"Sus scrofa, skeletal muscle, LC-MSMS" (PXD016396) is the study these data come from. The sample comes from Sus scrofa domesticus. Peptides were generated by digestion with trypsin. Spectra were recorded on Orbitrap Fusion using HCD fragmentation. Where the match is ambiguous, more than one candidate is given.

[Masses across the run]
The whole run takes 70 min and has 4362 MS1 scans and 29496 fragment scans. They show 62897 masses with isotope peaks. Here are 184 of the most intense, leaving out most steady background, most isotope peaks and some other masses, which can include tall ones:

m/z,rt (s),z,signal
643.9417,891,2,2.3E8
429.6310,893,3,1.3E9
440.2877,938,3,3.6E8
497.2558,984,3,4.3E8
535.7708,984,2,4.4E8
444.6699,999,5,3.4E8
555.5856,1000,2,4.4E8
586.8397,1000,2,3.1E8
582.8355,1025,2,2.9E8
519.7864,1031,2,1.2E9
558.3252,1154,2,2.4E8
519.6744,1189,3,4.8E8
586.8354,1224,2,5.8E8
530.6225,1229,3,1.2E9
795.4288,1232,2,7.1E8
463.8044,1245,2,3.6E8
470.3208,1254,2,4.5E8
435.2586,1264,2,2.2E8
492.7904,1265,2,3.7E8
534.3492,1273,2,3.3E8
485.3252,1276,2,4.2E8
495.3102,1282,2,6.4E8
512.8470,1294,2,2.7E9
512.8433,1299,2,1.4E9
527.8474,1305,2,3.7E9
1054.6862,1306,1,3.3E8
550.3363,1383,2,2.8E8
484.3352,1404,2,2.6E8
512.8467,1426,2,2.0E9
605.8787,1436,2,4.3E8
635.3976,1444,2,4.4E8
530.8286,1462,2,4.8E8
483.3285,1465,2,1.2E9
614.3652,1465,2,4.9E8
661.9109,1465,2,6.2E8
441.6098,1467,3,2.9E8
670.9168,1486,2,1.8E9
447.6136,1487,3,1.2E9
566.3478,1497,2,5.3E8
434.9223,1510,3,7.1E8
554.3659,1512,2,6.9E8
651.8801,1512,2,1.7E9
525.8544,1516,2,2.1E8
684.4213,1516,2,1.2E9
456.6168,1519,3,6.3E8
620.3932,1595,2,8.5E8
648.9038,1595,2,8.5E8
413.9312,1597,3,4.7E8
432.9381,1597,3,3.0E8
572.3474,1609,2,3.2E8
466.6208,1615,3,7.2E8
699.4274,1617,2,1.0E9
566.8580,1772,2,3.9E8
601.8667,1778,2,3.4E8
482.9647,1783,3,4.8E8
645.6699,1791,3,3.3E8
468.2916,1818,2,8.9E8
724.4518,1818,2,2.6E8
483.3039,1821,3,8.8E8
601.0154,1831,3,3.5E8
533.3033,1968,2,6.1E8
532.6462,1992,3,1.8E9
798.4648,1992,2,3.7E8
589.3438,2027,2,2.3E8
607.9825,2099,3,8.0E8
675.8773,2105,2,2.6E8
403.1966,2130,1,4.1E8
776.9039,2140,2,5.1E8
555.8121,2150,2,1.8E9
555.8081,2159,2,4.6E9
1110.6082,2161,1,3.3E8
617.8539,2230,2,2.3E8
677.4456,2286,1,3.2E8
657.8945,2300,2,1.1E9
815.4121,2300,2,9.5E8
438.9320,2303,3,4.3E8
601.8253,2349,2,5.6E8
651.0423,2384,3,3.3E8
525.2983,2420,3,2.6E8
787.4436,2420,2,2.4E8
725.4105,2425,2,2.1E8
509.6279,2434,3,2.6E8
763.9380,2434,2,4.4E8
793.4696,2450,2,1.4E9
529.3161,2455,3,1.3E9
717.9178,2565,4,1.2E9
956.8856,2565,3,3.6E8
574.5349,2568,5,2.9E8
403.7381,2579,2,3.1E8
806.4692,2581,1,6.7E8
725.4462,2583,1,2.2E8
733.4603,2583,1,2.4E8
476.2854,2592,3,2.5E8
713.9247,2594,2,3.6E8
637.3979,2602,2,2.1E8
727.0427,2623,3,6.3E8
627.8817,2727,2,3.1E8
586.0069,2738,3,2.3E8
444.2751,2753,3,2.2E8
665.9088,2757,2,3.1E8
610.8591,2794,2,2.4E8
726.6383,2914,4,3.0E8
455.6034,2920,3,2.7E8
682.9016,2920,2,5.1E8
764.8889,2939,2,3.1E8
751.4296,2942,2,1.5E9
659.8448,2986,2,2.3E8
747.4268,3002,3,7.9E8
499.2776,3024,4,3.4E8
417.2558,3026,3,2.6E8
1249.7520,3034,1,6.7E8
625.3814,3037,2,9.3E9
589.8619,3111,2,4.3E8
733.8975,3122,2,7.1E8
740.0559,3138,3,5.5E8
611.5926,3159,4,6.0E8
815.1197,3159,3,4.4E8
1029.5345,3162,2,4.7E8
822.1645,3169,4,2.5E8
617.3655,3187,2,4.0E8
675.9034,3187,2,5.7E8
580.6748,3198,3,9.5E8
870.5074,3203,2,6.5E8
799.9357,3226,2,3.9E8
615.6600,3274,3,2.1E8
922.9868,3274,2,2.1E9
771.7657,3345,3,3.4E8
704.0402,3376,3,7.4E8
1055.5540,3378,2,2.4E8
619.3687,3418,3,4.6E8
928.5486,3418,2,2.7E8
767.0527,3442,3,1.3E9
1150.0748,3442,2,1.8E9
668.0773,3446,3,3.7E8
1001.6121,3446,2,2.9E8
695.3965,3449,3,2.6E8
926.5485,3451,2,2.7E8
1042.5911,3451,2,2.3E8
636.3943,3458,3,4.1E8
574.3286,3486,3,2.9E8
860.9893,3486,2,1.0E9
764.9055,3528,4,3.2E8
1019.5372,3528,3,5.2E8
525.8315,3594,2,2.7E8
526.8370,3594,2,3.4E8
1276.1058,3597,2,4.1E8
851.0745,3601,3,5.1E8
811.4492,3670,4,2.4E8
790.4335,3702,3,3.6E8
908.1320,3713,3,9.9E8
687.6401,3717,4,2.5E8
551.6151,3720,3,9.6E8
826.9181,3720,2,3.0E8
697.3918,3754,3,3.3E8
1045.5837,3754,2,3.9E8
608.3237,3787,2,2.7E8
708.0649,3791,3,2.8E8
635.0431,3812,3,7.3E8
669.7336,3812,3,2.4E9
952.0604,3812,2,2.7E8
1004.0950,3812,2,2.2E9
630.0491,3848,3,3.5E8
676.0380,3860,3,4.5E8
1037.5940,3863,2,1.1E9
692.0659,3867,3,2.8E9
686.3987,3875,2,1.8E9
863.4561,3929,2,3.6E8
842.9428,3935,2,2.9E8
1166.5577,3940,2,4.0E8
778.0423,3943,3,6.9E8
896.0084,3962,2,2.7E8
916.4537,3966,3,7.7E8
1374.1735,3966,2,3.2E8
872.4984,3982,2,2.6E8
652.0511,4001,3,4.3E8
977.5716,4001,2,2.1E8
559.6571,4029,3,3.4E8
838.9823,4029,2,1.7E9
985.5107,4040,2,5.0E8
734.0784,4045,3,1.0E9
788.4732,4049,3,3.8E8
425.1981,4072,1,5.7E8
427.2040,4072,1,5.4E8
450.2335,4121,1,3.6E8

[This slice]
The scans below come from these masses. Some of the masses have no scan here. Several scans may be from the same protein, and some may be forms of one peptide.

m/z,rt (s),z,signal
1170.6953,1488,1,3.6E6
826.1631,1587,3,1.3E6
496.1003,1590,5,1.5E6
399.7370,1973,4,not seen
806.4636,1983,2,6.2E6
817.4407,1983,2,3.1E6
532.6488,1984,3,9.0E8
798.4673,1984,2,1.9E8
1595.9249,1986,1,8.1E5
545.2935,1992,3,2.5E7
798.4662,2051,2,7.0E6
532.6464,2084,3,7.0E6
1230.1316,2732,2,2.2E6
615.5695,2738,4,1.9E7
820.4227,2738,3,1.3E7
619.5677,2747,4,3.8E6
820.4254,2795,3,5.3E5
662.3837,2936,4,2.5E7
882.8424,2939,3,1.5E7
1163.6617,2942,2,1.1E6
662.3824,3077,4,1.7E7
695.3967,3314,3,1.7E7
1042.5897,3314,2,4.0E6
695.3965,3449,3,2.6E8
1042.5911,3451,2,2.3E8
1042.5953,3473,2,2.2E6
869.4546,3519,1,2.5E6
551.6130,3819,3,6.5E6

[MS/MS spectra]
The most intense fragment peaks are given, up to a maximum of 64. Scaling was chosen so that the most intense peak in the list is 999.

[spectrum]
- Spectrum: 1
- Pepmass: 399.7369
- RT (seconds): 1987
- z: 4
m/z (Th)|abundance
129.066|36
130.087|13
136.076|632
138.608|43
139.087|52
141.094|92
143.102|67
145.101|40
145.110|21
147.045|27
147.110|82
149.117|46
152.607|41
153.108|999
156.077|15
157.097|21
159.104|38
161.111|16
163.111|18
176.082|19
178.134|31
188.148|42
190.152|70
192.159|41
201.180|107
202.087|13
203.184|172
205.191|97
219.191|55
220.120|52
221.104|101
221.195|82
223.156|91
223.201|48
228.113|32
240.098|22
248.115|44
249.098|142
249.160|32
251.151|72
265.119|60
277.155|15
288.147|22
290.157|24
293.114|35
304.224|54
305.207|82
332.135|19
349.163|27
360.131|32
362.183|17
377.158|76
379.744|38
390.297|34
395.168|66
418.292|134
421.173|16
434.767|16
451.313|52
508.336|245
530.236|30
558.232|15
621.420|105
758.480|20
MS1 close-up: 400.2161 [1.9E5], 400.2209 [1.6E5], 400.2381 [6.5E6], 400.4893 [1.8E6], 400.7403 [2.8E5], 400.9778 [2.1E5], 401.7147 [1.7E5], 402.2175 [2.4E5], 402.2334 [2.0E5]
Peptide candidates:
1) [iTRAQ8plex]-LYEQHLGK[iTRAQ8plex] (98%)
Source protein: Myosin-1 (MYH1, Q9TV61) (or a close relative)
Matched peaks: 136.076 = Y immonium, 379.744 = y4^2, 390.297 = a1, 418.292 = b1, 451.313 = y1, 508.336 = y2, 621.420 = y3, 758.480 = y4

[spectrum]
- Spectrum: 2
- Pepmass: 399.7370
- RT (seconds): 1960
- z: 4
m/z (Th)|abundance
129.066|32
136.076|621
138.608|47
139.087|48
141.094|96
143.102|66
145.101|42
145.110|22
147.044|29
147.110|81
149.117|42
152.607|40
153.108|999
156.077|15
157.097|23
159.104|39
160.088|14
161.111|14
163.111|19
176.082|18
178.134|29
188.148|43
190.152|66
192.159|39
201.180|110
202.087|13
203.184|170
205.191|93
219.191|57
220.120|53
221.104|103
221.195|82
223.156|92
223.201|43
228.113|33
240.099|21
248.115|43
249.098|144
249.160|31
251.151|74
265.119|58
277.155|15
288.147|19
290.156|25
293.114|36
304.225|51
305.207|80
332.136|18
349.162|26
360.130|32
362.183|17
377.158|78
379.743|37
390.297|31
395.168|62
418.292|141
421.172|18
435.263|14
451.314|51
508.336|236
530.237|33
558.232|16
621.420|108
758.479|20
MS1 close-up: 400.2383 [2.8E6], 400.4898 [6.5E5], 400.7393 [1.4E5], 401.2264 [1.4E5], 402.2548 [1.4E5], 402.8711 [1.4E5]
The same precursor as scan 1 and at about the same time. The peaks in common include that scan's b1, y1, y2, y3, y4 and y4^2.
Peptide candidates:
1) [iTRAQ8plex]-LYEQHLGK[iTRAQ8plex] (98%)
Source protein: Myosin-1 (MYH1, Q9TV61) (or a close relative)
Matched peaks: 136.076 = Y immonium, 379.743 = y4^2, 390.297 = a1, 418.292 = b1, 435.263 = y5-NH3^2, 451.314 = y1, 508.336 = y2, 621.420 = y3, 758.479 = y4

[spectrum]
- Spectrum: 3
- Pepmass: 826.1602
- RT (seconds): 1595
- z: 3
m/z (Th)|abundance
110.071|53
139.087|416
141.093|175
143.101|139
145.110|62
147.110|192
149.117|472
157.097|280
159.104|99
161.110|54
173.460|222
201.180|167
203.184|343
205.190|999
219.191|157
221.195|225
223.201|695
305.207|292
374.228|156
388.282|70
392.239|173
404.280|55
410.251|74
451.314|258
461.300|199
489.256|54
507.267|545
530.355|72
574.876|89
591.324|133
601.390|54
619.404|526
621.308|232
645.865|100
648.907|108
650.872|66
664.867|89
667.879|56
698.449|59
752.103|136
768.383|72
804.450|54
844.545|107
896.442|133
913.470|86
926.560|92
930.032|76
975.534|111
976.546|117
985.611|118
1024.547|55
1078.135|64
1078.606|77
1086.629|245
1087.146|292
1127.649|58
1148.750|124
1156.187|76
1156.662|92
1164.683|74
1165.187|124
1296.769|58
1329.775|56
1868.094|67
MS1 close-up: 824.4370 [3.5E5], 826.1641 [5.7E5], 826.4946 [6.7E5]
Peptide candidates:
1) [iTRAQ8plex]-SN[Deamidated]NFQK[iTRAQ8plex]PK[iTRAQ8plex]PAK[iTRAQ8plex] (99%)
Source protein: Myosin-1 (MYH1, Q9TV61) (or a close relative)
Matched peaks: 305.207 = cleaved tag, 392.239 = b1, 451.314 = y1, 489.256 = b2-H2O, 507.267 = b2, 574.876 = y5^2, 601.390 = y3-H2O, 619.404 = y3, 621.308 = b3, 664.867 = b6^2, 768.383 = b4, 985.611 = y9^2, 1148.750 = y5

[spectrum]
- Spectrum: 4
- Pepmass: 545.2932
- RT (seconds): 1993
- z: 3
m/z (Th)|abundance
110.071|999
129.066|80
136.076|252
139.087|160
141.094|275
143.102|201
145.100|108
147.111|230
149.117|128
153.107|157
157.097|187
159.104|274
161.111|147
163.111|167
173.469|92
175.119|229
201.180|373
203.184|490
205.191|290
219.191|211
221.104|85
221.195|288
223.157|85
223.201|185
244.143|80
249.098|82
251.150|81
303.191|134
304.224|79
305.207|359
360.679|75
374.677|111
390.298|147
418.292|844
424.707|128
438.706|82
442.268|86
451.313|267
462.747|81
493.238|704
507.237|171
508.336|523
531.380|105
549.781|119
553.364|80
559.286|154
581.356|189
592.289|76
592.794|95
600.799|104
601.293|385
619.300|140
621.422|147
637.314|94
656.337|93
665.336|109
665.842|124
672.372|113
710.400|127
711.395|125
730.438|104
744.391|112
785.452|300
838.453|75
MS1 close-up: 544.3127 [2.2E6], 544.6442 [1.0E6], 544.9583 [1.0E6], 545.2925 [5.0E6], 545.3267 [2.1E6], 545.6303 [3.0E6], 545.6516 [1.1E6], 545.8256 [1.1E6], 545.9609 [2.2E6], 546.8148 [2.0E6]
Peptide candidates: no peptide assigned

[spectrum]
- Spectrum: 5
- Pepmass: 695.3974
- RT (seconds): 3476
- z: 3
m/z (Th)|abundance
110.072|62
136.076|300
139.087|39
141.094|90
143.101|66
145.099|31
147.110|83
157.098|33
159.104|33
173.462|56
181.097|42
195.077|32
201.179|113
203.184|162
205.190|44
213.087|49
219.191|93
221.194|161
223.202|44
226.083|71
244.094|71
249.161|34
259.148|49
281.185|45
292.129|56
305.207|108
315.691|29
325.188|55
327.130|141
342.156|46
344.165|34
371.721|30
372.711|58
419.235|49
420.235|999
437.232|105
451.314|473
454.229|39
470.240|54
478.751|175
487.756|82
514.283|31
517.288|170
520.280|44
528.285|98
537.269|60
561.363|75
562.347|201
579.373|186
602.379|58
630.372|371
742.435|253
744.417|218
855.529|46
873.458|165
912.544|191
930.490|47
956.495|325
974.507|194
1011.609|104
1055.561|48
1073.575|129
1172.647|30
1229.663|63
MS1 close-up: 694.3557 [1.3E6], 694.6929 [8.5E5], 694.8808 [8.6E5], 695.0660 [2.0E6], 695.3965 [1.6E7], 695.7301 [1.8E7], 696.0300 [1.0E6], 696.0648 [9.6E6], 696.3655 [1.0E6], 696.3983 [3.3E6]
Peptide candidates:
1) [iTRAQ8plex]-DPLNETVVGLYQK[iTRAQ8plex] (99%)
Source protein: Myosin-1 (MYH1, Q9TV61) (or a close relative)
Matched peaks: 136.076 = Y immonium, 157.098 = VG internal, 226.083 = NE-H2O internal, 244.094 = NE internal, 292.129 = YQ internal, 325.188 = PLN internal, 371.721 = y3^2, 420.235 = b1, 451.314 = y1, 454.229 = PLNE internal, 517.288 = b2, 561.363 = y2-H2O, 562.347 = y2-NH3, 579.373 = y2, 602.379 = a3, 630.372 = b3, 742.435 = y3, 744.417 = b4, 855.529 = y4, 873.458 = b5, 912.544 = y5, 956.495 = b6-H2O, 974.507 = b6, 1011.609 = y6, 1055.561 = b7-H2O, 1073.575 = b7, 1172.647 = b8, 1229.663 = b9

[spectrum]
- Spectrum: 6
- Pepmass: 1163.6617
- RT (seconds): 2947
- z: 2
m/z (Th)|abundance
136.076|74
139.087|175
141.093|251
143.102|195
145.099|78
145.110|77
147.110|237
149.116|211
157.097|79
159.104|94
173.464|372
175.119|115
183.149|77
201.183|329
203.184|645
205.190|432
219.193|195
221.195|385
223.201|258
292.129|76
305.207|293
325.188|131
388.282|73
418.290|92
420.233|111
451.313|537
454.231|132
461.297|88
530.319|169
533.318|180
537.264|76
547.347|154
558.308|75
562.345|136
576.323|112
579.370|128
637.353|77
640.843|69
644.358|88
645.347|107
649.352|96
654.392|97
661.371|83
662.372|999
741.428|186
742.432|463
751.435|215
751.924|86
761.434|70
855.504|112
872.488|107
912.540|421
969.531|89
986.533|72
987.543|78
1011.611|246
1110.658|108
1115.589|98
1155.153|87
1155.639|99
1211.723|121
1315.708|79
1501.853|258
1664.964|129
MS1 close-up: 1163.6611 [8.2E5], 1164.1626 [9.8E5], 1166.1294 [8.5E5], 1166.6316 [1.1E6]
Relative to scan 5, the neutral mass is about 242.14 Da heavier. The peaks in common include scan 5's y1, y2, y3, y5 and y6. Moved by the same mass: that scan's b1 to 662.372 (b3 here), b4 to 986.533 (b6 here), b5 to 1115.589 (b7 here), b7 to 1315.708 (b9 here).
Peptide candidates:
1) NK[iTRAQ8plex]DPLNETVVGLYQK[iTRAQ8plex] (99%)
Source protein: Myosin-1 (MYH1, Q9TV61) (or a close relative)
Matched peaks: 136.076 = Y immonium, 451.313 = y1, 530.319 = b2-NH3, 547.347 = b2, 558.308 = b7^2, 562.345 = y2-NH3, 579.370 = y2, 644.358 = b3-H2O, 645.347 = b3-NH3, 649.352 = b9-H2O^2, 662.372 = b3, 741.428 = b4-H2O, 742.432 = y3, 855.504 = y4, 912.540 = y5, 969.531 = b6-NH3, 986.533 = b6, 987.543 = b6 M+1, 1011.611 = y6, 1110.658 = y7, 1115.589 = b7, 1155.153 = precursor-NH3^2, 1211.723 = y8, 1315.708 = b9, 1664.964 = y12

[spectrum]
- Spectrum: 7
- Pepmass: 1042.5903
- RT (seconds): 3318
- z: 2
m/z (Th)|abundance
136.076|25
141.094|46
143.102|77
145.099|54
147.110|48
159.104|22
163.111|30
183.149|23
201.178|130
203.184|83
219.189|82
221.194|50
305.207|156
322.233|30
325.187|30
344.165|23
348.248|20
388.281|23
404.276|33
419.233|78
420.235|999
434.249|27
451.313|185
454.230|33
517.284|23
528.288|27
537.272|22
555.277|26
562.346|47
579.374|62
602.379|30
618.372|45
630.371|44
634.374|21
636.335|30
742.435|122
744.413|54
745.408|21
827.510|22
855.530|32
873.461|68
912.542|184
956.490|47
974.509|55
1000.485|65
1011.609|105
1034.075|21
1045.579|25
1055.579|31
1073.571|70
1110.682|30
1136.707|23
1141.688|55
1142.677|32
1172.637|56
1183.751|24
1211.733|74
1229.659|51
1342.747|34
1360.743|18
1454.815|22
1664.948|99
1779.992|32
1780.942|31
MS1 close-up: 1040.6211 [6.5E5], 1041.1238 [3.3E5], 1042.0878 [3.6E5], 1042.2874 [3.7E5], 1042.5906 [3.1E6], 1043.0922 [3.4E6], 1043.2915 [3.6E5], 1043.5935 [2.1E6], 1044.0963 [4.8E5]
The same neutral mass as scan 5, at another charge, but 3 min earlier. Shared peaks include scan 5's b8, b9, y1, y2, y3, y4, y5 and y6.
Peptide candidates:
1) [iTRAQ8plex]-DPLNETVVGLYQK[iTRAQ8plex] (99%)
Source protein: Myosin-1 (MYH1, Q9TV61) (or a close relative)
Matched peaks: 136.076 = Y immonium, 325.187 = PLN internal, 420.235 = b1, 451.313 = y1, 454.230 = PLNE internal, 517.284 = b2, 555.277 = PLNET internal, 562.346 = y2-NH3, 579.374 = y2, 602.379 = a3, 630.371 = b3, 742.435 = y3, 744.413 = b4, 855.530 = y4, 873.461 = b5, 912.542 = y5, 956.490 = b6-H2O, 974.509 = b6, 1011.609 = y6, 1034.075 = precursor-NH3^2, 1045.579 = a7, 1055.579 = b7-H2O, 1073.571 = b7, 1110.682 = y7, 1172.637 = b8, 1211.733 = y8, 1229.659 = b9, 1342.747 = b10, 1454.815 = y10, 1664.948 = y12

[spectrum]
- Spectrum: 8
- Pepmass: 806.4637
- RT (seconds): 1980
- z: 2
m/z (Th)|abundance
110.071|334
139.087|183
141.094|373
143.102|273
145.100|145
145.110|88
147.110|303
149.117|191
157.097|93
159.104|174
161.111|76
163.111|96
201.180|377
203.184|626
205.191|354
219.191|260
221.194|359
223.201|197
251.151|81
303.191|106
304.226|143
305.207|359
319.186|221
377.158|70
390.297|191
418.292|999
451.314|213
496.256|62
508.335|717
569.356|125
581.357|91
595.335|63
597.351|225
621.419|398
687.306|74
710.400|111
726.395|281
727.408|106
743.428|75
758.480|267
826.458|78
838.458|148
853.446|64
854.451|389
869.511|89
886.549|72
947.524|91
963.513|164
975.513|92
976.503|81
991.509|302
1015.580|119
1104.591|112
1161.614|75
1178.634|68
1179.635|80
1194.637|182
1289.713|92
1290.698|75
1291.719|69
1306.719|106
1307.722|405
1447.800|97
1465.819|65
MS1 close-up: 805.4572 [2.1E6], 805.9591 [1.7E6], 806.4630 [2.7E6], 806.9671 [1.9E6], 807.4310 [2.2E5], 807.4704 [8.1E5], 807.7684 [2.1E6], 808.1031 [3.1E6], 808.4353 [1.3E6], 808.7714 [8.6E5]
Peptide candidates: no reliable match

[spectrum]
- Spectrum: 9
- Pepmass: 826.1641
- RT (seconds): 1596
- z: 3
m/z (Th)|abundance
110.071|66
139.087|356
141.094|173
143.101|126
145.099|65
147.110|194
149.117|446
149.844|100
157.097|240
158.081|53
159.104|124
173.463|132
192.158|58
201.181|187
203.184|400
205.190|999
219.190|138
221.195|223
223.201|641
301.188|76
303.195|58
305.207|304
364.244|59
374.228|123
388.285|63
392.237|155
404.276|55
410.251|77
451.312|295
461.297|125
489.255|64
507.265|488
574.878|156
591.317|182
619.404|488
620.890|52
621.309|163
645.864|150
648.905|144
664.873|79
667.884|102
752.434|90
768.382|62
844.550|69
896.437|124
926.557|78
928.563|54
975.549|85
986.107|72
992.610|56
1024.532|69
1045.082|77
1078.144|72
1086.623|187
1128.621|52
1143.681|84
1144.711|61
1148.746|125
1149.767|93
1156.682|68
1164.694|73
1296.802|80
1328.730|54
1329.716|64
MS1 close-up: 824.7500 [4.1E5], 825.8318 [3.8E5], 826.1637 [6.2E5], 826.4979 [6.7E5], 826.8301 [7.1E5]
Same precursor as scan 3 and at about the same time. The peaks in common include that scan's b2, b3, b4, b6^2, y1, y3, y5 and y5^2.
Peptide candidates:
1) [iTRAQ8plex]-SN[Deamidated]NFQK[iTRAQ8plex]PK[iTRAQ8plex]PAK[iTRAQ8plex] (98%)
Source protein: Myosin-1 (MYH1, Q9TV61) (or a close relative)
Matched peaks: 364.244 = a1, 392.237 = b1, 451.312 = y1, 489.255 = b2-H2O, 507.265 = b2, 574.878 = y5^2, 619.404 = y3, 621.309 = b3, 664.873 = b6^2, 768.382 = b4, 896.437 = b5, 1148.746 = y5, 1328.730 = b6

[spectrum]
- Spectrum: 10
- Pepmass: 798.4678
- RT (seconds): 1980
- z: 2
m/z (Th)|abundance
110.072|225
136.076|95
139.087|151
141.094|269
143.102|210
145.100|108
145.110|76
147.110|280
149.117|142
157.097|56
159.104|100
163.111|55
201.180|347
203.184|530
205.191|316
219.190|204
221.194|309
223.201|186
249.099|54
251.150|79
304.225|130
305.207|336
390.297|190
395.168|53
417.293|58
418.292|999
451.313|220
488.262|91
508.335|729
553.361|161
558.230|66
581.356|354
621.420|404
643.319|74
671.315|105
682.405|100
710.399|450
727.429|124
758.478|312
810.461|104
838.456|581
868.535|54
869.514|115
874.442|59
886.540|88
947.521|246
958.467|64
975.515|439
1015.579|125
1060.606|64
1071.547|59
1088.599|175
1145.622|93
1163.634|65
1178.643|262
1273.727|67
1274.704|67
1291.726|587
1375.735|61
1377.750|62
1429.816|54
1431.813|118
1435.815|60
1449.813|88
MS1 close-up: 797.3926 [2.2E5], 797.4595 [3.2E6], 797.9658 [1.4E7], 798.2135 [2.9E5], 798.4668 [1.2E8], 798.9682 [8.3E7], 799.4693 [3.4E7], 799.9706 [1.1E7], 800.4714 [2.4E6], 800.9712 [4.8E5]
The same neutral mass as scan 2, at another charge and at about the same time. Recurring here: that scan's b1, y1, y2, y3 and y4.
Peptide candidates:
1) [iTRAQ8plex]-LYEQHLGK[iTRAQ8plex] (99%)
Source protein: Myosin-1 (MYH1, Q9TV61) (or a close relative)
Matched peaks: 110.072 = H immonium, 136.076 = Y immonium, 251.150 = HL internal, 390.297 = a1, 395.168 = EQH internal, 418.292 = b1, 451.313 = y1, 488.262 = b5^2, 508.335 = y2, 553.361 = a2, 558.230 = YEQH internal, 581.356 = b2, 621.420 = y3, 682.405 = a3, 710.399 = b3, 758.478 = y4, 810.461 = a4, 838.456 = b4, 869.514 = y5-NH3, 886.540 = y5, 947.521 = a5, 975.515 = b5, 1015.579 = y6, 1060.606 = a6, 1088.599 = b6, 1145.622 = b7, 1178.643 = y7

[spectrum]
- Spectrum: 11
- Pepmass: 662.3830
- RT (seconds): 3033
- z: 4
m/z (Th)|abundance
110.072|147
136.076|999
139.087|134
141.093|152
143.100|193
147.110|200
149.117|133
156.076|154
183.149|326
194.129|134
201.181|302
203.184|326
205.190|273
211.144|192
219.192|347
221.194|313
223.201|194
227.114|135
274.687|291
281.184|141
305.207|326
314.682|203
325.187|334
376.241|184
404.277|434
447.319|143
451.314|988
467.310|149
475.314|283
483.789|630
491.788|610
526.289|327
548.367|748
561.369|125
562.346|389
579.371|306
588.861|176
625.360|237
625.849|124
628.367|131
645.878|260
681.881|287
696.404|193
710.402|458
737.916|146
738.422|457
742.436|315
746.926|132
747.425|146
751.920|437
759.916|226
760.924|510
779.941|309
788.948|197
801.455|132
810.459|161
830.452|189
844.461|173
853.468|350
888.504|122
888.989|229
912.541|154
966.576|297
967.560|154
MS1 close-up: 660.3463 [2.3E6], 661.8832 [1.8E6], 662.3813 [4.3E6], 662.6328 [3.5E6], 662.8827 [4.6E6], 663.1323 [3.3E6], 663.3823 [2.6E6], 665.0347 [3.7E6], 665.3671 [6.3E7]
Peptide candidates: unassigned

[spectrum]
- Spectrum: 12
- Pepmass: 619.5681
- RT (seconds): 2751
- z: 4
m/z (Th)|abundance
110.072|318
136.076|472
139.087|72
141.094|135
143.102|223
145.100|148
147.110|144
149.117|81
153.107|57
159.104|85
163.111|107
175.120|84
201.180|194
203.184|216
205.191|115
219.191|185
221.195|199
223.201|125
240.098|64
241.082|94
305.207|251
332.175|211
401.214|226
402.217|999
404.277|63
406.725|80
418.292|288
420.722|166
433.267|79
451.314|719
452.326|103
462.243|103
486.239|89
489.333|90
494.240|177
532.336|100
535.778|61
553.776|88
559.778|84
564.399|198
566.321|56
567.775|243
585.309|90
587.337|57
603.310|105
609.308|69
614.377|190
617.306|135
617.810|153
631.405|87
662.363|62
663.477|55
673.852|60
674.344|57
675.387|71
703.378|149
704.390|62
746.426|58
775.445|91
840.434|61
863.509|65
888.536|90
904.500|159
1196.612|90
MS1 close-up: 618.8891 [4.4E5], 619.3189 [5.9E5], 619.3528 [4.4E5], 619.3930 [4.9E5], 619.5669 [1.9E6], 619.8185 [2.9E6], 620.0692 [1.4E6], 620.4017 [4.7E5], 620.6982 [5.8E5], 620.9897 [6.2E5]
Peptide candidates:
1) [iTRAQ8plex]-FNHHM[Oxidation]FVLEQEEYK[iTRAQ8plex] (99%)
Source protein: Myosin-1 (MYH1, Q9TV61) (or a close relative)
Matched peaks: 110.072 = H immonium, 136.076 = Y immonium, 420.722 = b4^2, 451.314 = y1, 494.240 = b5^2, 566.321 = b2, 567.775 = b6^2, 614.377 = y2, 617.306 = b7^2, 617.810 = b7^2 M+1, 662.363 = y8-H2O^2, 673.852 = b8^2, 675.387 = a3, 703.378 = b3, 840.434 = b4

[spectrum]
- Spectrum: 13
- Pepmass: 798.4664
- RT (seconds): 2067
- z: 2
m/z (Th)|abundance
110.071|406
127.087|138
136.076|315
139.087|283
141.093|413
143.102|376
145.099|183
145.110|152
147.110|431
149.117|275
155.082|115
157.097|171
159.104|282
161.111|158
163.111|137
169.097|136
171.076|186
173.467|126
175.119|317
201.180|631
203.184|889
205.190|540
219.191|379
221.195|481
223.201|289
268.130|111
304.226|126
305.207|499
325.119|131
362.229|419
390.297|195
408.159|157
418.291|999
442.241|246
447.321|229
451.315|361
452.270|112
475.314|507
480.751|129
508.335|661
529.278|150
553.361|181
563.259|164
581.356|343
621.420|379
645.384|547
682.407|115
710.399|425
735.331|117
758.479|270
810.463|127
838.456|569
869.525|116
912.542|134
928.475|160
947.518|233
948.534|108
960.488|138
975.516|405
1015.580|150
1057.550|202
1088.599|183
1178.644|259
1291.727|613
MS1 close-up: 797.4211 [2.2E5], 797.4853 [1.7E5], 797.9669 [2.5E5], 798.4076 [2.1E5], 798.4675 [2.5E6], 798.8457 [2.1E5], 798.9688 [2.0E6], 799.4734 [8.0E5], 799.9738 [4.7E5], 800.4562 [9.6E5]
Same neutral mass as scan 1, at another charge. Recurring here: scan 1's b1, y1, y2, y3 and y4.
Peptide candidates:
1) [iTRAQ8plex]-LYEQHLGK[iTRAQ8plex] (99%)
Source protein: Myosin-1 (MYH1, Q9TV61) (or a close relative)
Matched peaks: 110.071 = H immonium, 136.076 = Y immonium, 390.297 = a1, 418.291 = b1, 451.315 = y1, 508.335 = y2, 553.361 = a2, 581.356 = b2, 621.420 = y3, 682.407 = a3, 710.399 = b3, 758.479 = y4, 810.463 = a4, 838.456 = b4, 947.518 = a5, 975.516 = b5, 1015.580 = y6, 1088.599 = b6, 1178.644 = y7

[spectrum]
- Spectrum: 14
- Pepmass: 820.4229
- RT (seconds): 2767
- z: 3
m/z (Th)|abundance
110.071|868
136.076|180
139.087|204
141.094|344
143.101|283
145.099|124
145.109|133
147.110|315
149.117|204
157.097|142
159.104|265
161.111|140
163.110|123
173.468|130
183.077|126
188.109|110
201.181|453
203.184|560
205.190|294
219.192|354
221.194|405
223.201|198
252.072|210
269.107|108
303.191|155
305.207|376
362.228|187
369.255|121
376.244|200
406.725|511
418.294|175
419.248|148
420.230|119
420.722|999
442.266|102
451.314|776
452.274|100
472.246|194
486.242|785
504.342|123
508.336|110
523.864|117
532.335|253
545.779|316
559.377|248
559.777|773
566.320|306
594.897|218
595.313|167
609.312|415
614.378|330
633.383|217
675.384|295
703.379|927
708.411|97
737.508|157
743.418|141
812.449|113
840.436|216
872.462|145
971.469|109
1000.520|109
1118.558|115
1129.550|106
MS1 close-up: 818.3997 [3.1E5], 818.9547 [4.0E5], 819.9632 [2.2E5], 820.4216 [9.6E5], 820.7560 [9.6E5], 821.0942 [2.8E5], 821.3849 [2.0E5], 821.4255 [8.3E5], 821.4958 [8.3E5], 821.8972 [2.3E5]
Compared with scan 12, this peptide measures about 16.00 Da lighter. Recurring here: scan 12's b2, b3, b4, b4^2, y1 and y2. Shifted by that mass, divided by the ion's charge: scan 12's b5^2 to 486.242, b6^2 to 559.777, b7^2 to 609.312.
Peptide candidates:
1) [iTRAQ8plex]-FNHHMFVLEQEEYK[iTRAQ8plex] (99%)
Source protein: Myosin-1 (MYH1, Q9TV61) (or a close relative)
Matched peaks: 110.071 = H immonium, 136.076 = Y immonium, 269.107 = HM internal, 420.722 = b4^2, 451.314 = y1, 452.274 = b1, 486.242 = b5^2, 559.777 = b6^2, 566.320 = b2, 609.312 = b7^2, 614.378 = y2, 675.384 = a3, 703.379 = b3, 743.418 = y3, 840.436 = b4, 872.462 = y4, 971.469 = b5, 1000.520 = y5, 1129.550 = y6

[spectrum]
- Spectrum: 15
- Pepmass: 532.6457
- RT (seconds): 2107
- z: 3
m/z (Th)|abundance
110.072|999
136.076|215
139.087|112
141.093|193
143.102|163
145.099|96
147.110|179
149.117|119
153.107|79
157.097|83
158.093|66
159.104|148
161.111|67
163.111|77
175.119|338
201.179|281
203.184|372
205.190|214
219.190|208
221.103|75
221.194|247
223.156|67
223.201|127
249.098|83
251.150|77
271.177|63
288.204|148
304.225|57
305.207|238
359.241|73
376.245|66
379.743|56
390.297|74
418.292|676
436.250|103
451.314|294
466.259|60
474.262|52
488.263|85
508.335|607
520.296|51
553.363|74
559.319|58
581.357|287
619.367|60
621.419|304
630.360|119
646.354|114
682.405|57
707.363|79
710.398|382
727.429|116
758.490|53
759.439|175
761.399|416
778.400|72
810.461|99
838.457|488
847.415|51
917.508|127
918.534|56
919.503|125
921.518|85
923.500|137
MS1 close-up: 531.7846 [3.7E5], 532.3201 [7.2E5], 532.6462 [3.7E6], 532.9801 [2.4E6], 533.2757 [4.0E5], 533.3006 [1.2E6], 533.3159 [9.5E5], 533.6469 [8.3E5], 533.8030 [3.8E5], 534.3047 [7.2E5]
The same neutral mass as scan 13, in a different charge state. Recurring here: that scan's b1, b2, b3, b4, y1, y2 and y3.
Peptide candidates:
1) [iTRAQ8plex]-LYEQHLGK[iTRAQ8plex] (99%)
Source protein: Myosin-1 (MYH1, Q9TV61) (or a close relative)
Matched peaks: 110.072 = H immonium, 136.076 = Y immonium, 223.156 = HL-CO internal, 251.150 = HL internal, 379.743 = y4^2, 390.297 = a1, 418.292 = b1, 451.314 = y1, 488.263 = b5^2, 508.335 = y2, 553.363 = a2, 581.357 = b2, 621.419 = y3, 682.405 = a3, 710.398 = b3, 810.461 = a4, 838.457 = b4

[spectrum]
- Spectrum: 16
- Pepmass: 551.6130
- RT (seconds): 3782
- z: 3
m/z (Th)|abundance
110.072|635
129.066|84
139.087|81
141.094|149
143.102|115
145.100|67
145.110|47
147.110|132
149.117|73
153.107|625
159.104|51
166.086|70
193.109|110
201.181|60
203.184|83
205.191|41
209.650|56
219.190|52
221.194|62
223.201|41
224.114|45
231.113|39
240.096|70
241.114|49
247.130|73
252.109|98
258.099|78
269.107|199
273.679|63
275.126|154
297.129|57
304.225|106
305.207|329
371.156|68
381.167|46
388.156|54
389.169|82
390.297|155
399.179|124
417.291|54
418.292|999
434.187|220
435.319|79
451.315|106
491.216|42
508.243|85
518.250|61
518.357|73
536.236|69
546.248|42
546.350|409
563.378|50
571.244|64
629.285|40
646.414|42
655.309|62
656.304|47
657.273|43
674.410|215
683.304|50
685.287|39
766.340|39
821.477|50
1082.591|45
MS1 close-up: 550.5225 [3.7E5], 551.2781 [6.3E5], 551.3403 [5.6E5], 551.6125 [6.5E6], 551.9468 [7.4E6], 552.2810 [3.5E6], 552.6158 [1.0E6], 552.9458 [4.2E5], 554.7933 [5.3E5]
Peptide candidates:
1) [iTRAQ8plex]-LQQFFNHHMF (99%)
Source protein: Myosin-1 (MYH1, Q9TV61) (or a close relative)
Matched peaks: 110.072 = H immonium, 166.086 = y1, 224.114 = NH-CO internal, 241.114 = HM-CO internal, 247.130 = HH-CO internal, 252.109 = NH internal, 269.107 = HM internal, 275.126 = HH internal, 297.129 = y2, 389.169 = NHH internal, 390.297 = a1, 399.179 = FNH internal, 418.292 = b1, 434.187 = y3, 518.357 = a2, 536.236 = FNHH internal, 546.248 = FFNH internal, 546.350 = b2, 571.244 = y4, 646.414 = a3, 674.410 = b3, 685.287 = y5, 821.477 = b4, 1082.591 = b6

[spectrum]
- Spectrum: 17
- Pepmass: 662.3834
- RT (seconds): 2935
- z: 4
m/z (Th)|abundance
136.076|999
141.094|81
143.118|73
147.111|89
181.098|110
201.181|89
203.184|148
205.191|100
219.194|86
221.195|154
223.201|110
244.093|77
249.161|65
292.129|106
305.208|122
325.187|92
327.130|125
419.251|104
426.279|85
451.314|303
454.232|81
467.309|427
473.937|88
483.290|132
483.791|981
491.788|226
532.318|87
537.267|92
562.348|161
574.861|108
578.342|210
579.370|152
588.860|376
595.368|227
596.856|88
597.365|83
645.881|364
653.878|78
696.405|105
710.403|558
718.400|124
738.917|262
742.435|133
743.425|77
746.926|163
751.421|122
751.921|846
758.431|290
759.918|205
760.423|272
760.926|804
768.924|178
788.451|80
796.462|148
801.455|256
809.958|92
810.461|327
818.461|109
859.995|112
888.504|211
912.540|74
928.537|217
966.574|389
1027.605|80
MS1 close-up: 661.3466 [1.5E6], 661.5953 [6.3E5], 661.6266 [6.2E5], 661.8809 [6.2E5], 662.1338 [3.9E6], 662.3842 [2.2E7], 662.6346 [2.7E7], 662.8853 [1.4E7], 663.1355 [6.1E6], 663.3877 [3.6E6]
Peptide candidates: not identified

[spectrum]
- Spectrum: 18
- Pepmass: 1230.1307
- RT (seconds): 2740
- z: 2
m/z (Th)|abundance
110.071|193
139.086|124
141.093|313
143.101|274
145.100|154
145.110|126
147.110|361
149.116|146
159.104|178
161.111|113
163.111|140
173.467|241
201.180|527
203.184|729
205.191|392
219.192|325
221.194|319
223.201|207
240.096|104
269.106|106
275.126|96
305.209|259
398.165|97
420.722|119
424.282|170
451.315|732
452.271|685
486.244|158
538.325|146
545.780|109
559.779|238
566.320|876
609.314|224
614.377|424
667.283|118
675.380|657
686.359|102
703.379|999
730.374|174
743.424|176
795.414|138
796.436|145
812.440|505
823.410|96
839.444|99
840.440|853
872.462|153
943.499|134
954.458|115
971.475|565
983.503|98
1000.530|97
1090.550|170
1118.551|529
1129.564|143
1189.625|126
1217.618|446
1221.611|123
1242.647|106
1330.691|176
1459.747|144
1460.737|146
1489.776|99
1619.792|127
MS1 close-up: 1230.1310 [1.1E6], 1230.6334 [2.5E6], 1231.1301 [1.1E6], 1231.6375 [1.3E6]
Same neutral mass as scan 14, in a different charge state and at about the same time. The peaks in common include scan 14's b5, b7^2, y1, y2, y3, y4, y5 and y6.
Peptide candidates:
1) [iTRAQ8plex]-FNHHMFVLEQEEYK[iTRAQ8plex] (99%)
Source protein: Myosin-1 (MYH1, Q9TV61) (or a close relative)
Matched peaks: 110.071 = H immonium, 269.106 = HM internal, 275.126 = HH internal, 305.209 = cleaved tag, 424.282 = a1, 451.315 = y1, 538.325 = a2, 566.320 = b2, 609.314 = b7^2, 614.377 = y2, 675.380 = a3, 686.359 = b3-NH3, 703.379 = b3, 730.374 = b9^2, 743.424 = y3, 812.440 = a4, 823.410 = b4-NH3, 840.440 = b4, 872.462 = y4, 954.458 = b5-NH3, 971.475 = b5, 983.503 = y5-NH3, 1000.530 = y5, 1090.550 = a6, 1118.551 = b6, 1129.564 = y6, 1189.625 = a7, 1217.618 = b7, 1221.611 = precursor-NH3^2, 1242.647 = y7, 1330.691 = b8, 1459.747 = b9

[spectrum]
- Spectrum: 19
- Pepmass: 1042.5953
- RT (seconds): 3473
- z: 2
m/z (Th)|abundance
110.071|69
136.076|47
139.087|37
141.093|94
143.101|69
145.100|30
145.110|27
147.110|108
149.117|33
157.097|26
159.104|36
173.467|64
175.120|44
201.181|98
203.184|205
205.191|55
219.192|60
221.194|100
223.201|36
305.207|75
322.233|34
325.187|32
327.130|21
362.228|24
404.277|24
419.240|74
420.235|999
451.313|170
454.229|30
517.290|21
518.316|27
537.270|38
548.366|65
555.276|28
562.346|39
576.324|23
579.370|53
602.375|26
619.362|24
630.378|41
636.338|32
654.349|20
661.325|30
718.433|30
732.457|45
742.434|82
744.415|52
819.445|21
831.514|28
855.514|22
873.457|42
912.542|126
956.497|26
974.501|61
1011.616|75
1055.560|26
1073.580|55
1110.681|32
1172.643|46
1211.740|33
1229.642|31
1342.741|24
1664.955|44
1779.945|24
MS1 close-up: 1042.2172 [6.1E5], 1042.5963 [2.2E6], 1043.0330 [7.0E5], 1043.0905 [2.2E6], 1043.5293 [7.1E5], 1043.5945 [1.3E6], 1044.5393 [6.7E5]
Same neutral mass as scan 5, in a different charge state and at about the same time. The peaks in common include that scan's b8, b9, y1, y2, y3, y4, y5 and y6.
Peptide candidates:
1) [iTRAQ8plex]-DPLNETVVGLYQK[iTRAQ8plex] (99%)
Source protein: Myosin-1 (MYH1, Q9TV61) (or a close relative)
Matched peaks: 136.076 = Y immonium, 157.097 = VG internal, 325.187 = PLN internal, 420.235 = b1, 451.313 = y1, 454.229 = PLNE internal, 517.290 = b2, 555.276 = PLNET internal, 562.346 = y2-NH3, 579.370 = y2, 602.375 = a3, 630.378 = b3, 742.434 = y3, 744.415 = b4, 855.514 = y4, 873.457 = b5, 912.542 = y5, 956.497 = b6-H2O, 974.501 = b6, 1011.616 = y6, 1055.560 = b7-H2O, 1073.580 = b7, 1110.681 = y7, 1172.643 = b8, 1211.740 = y8, 1229.642 = b9, 1342.741 = b10, 1664.955 = y12

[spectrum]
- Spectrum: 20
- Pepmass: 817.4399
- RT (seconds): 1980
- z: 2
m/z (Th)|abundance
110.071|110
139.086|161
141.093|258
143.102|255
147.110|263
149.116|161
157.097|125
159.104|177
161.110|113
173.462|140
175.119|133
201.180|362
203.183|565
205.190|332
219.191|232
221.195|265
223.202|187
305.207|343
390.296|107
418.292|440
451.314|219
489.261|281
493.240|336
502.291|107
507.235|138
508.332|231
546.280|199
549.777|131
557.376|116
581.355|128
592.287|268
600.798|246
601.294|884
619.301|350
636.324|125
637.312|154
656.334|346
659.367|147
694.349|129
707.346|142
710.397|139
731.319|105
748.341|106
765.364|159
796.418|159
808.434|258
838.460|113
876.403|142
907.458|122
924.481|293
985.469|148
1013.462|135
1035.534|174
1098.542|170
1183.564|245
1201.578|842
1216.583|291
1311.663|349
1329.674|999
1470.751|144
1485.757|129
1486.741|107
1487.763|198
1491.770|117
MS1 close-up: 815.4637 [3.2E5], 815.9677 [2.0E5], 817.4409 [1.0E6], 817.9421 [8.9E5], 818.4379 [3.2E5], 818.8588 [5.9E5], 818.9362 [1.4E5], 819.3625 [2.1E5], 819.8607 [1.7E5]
Peptide candidates: no reliable match

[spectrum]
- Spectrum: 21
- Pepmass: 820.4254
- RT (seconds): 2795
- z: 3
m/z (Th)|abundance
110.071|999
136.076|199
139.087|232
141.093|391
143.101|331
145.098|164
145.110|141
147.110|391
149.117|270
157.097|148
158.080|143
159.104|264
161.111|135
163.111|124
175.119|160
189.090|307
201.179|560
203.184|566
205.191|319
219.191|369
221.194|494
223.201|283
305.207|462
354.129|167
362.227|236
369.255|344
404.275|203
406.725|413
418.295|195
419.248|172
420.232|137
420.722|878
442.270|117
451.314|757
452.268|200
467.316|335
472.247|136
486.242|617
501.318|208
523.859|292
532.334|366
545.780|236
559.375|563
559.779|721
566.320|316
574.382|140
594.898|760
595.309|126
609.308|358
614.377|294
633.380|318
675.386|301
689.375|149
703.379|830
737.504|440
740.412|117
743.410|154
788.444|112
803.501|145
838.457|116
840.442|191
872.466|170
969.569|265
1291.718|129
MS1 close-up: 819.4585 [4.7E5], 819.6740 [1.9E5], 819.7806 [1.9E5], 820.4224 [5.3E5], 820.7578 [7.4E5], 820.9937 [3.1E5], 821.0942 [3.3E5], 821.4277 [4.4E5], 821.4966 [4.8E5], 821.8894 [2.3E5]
Same precursor as scan 14 and at about the same time. Shared peaks include that scan's b4^2, b5^2, b6^2, b7^2, y1, y2, y3 and y4.
Peptide candidates:
1) [iTRAQ8plex]-FNHHMFVLEQEEYK[iTRAQ8plex] (99%)
Source protein: Myosin-1 (MYH1, Q9TV61) (or a close relative)
Matched peaks: 110.071 = H immonium, 136.076 = Y immonium, 420.722 = b4^2, 451.314 = y1, 486.242 = b5^2, 559.779 = b6^2, 566.320 = b2, 609.308 = b7^2, 614.377 = y2, 675.386 = a3, 703.379 = b3, 743.410 = y3, 840.442 = b4, 872.466 = y4

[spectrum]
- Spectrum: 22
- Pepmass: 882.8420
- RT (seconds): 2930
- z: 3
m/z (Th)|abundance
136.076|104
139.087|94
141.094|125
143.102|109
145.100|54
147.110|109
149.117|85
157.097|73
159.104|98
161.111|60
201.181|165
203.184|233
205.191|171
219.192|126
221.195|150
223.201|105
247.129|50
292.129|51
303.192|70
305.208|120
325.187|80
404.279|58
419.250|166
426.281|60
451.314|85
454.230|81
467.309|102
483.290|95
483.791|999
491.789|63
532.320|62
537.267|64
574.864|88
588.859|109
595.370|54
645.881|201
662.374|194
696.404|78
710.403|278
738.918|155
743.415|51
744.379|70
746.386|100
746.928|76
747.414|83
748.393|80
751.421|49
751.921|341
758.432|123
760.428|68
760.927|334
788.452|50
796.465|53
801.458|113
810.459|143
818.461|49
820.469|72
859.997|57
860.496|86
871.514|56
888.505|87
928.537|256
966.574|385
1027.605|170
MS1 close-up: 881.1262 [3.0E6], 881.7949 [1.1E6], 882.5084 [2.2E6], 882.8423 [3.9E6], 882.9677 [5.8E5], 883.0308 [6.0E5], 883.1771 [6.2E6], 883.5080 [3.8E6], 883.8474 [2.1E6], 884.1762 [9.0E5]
Peptide candidates: unknown

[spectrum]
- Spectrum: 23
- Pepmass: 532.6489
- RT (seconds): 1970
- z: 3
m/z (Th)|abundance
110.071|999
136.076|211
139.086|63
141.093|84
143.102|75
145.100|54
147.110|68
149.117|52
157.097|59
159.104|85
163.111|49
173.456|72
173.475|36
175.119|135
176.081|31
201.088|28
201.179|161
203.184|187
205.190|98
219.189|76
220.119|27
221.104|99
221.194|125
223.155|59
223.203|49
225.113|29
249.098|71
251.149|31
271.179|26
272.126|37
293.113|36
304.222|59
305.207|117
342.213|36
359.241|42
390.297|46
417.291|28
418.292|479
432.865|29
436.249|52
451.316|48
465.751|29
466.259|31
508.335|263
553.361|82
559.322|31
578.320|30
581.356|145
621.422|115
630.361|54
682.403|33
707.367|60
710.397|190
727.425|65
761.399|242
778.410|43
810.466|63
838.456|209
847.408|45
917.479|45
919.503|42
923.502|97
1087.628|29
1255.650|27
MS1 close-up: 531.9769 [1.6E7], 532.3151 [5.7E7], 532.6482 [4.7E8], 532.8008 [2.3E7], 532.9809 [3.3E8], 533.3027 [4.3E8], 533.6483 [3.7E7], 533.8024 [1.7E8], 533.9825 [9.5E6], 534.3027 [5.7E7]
The same neutral mass as scan 10, at another charge and at about the same time. The peaks in common include that scan's b1, b2, b3, b4, y1, y2 and y3.
Peptide candidates:
1) [iTRAQ8plex]-LYEQHLGK[iTRAQ8plex] (99%)
Source protein: Myosin-1 (MYH1, Q9TV61) (or a close relative)
Matched peaks: 110.071 = H immonium, 136.076 = Y immonium, 223.155 = HL-CO internal, 251.149 = HL internal, 293.113 = YE internal, 390.297 = a1, 418.292 = b1, 451.316 = y1, 508.335 = y2, 553.361 = a2, 581.356 = b2, 621.422 = y3, 682.403 = a3, 710.397 = b3, 810.466 = a4, 838.456 = b4

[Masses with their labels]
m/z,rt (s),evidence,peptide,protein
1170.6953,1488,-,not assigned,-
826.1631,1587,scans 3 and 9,[iTRAQ8plex]-SN[Deamidated]NFQK[iTRAQ8plex]PK[iTRAQ8plex]PAK[iTRAQ8plex],MYH1 (or a close relative)
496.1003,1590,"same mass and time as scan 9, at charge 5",[iTRAQ8plex]-SN[Deamidated]NFQK[iTRAQ8plex]PK[iTRAQ8plex]PAK[iTRAQ8plex],MYH1 (or a close relative)
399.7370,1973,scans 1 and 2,[iTRAQ8plex]-LYEQHLGK[iTRAQ8plex],MYH1 (or a close relative)
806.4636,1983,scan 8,not assigned,-
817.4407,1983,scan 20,not assigned,-
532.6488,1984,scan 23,[iTRAQ8plex]-LYEQHLGK[iTRAQ8plex],MYH1 (or a close relative)
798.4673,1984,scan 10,[iTRAQ8plex]-LYEQHLGK[iTRAQ8plex],MYH1 (or a close relative)
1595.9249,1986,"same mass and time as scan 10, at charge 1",[iTRAQ8plex]-LYEQHLGK[iTRAQ8plex],MYH1 (or a close relative)
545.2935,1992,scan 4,not assigned,-
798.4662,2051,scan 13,[iTRAQ8plex]-LYEQHLGK[iTRAQ8plex],MYH1 (or a close relative)
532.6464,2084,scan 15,[iTRAQ8plex]-LYEQHLGK[iTRAQ8plex],MYH1 (or a close relative)
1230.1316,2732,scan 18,[iTRAQ8plex]-FNHHMFVLEQEEYK[iTRAQ8plex],MYH1 (or a close relative)
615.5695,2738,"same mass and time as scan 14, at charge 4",[iTRAQ8plex]-FNHHMFVLEQEEYK[iTRAQ8plex],MYH1 (or a close relative)
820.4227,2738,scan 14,[iTRAQ8plex]-FNHHMFVLEQEEYK[iTRAQ8plex],MYH1 (or a close relative)
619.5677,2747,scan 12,[iTRAQ8plex]-FNHHM[Oxidation]FVLEQEEYK[iTRAQ8plex],MYH1 (or a close relative)
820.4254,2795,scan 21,[iTRAQ8plex]-FNHHMFVLEQEEYK[iTRAQ8plex],MYH1 (or a close relative)
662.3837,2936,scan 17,not assigned,-
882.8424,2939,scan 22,not assigned,-
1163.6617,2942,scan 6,NK[iTRAQ8plex]DPLNETVVGLYQK[iTRAQ8plex],MYH1 (or a close relative)
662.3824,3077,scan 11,not assigned,-
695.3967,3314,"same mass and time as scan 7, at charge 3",[iTRAQ8plex]-DPLNETVVGLYQK[iTRAQ8plex],MYH1 (or a close relative)
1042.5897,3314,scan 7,[iTRAQ8plex]-DPLNETVVGLYQK[iTRAQ8plex],MYH1 (or a close relative)
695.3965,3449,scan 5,[iTRAQ8plex]-DPLNETVVGLYQK[iTRAQ8plex],MYH1 (or a close relative)
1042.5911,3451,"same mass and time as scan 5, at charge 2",[iTRAQ8plex]-DPLNETVVGLYQK[iTRAQ8plex],MYH1 (or a close relative)
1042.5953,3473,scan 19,[iTRAQ8plex]-DPLNETVVGLYQK[iTRAQ8plex],MYH1 (or a close relative)
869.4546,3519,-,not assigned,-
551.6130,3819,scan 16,[iTRAQ8plex]-LQQFFNHHMF,MYH1 (or a close relative)

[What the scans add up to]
- Scans 1, 2, 3, 5, 6, 7, 9, 10, 12, 13, 14, 15, 16, 18, 19, 21 and 23: 6 peptides of Myosin-1 (MYH1, Q9TV61). These scans cover residues 488-505, 555-573 and 600-614 of its 1939 residues. Each could also come from a close relative.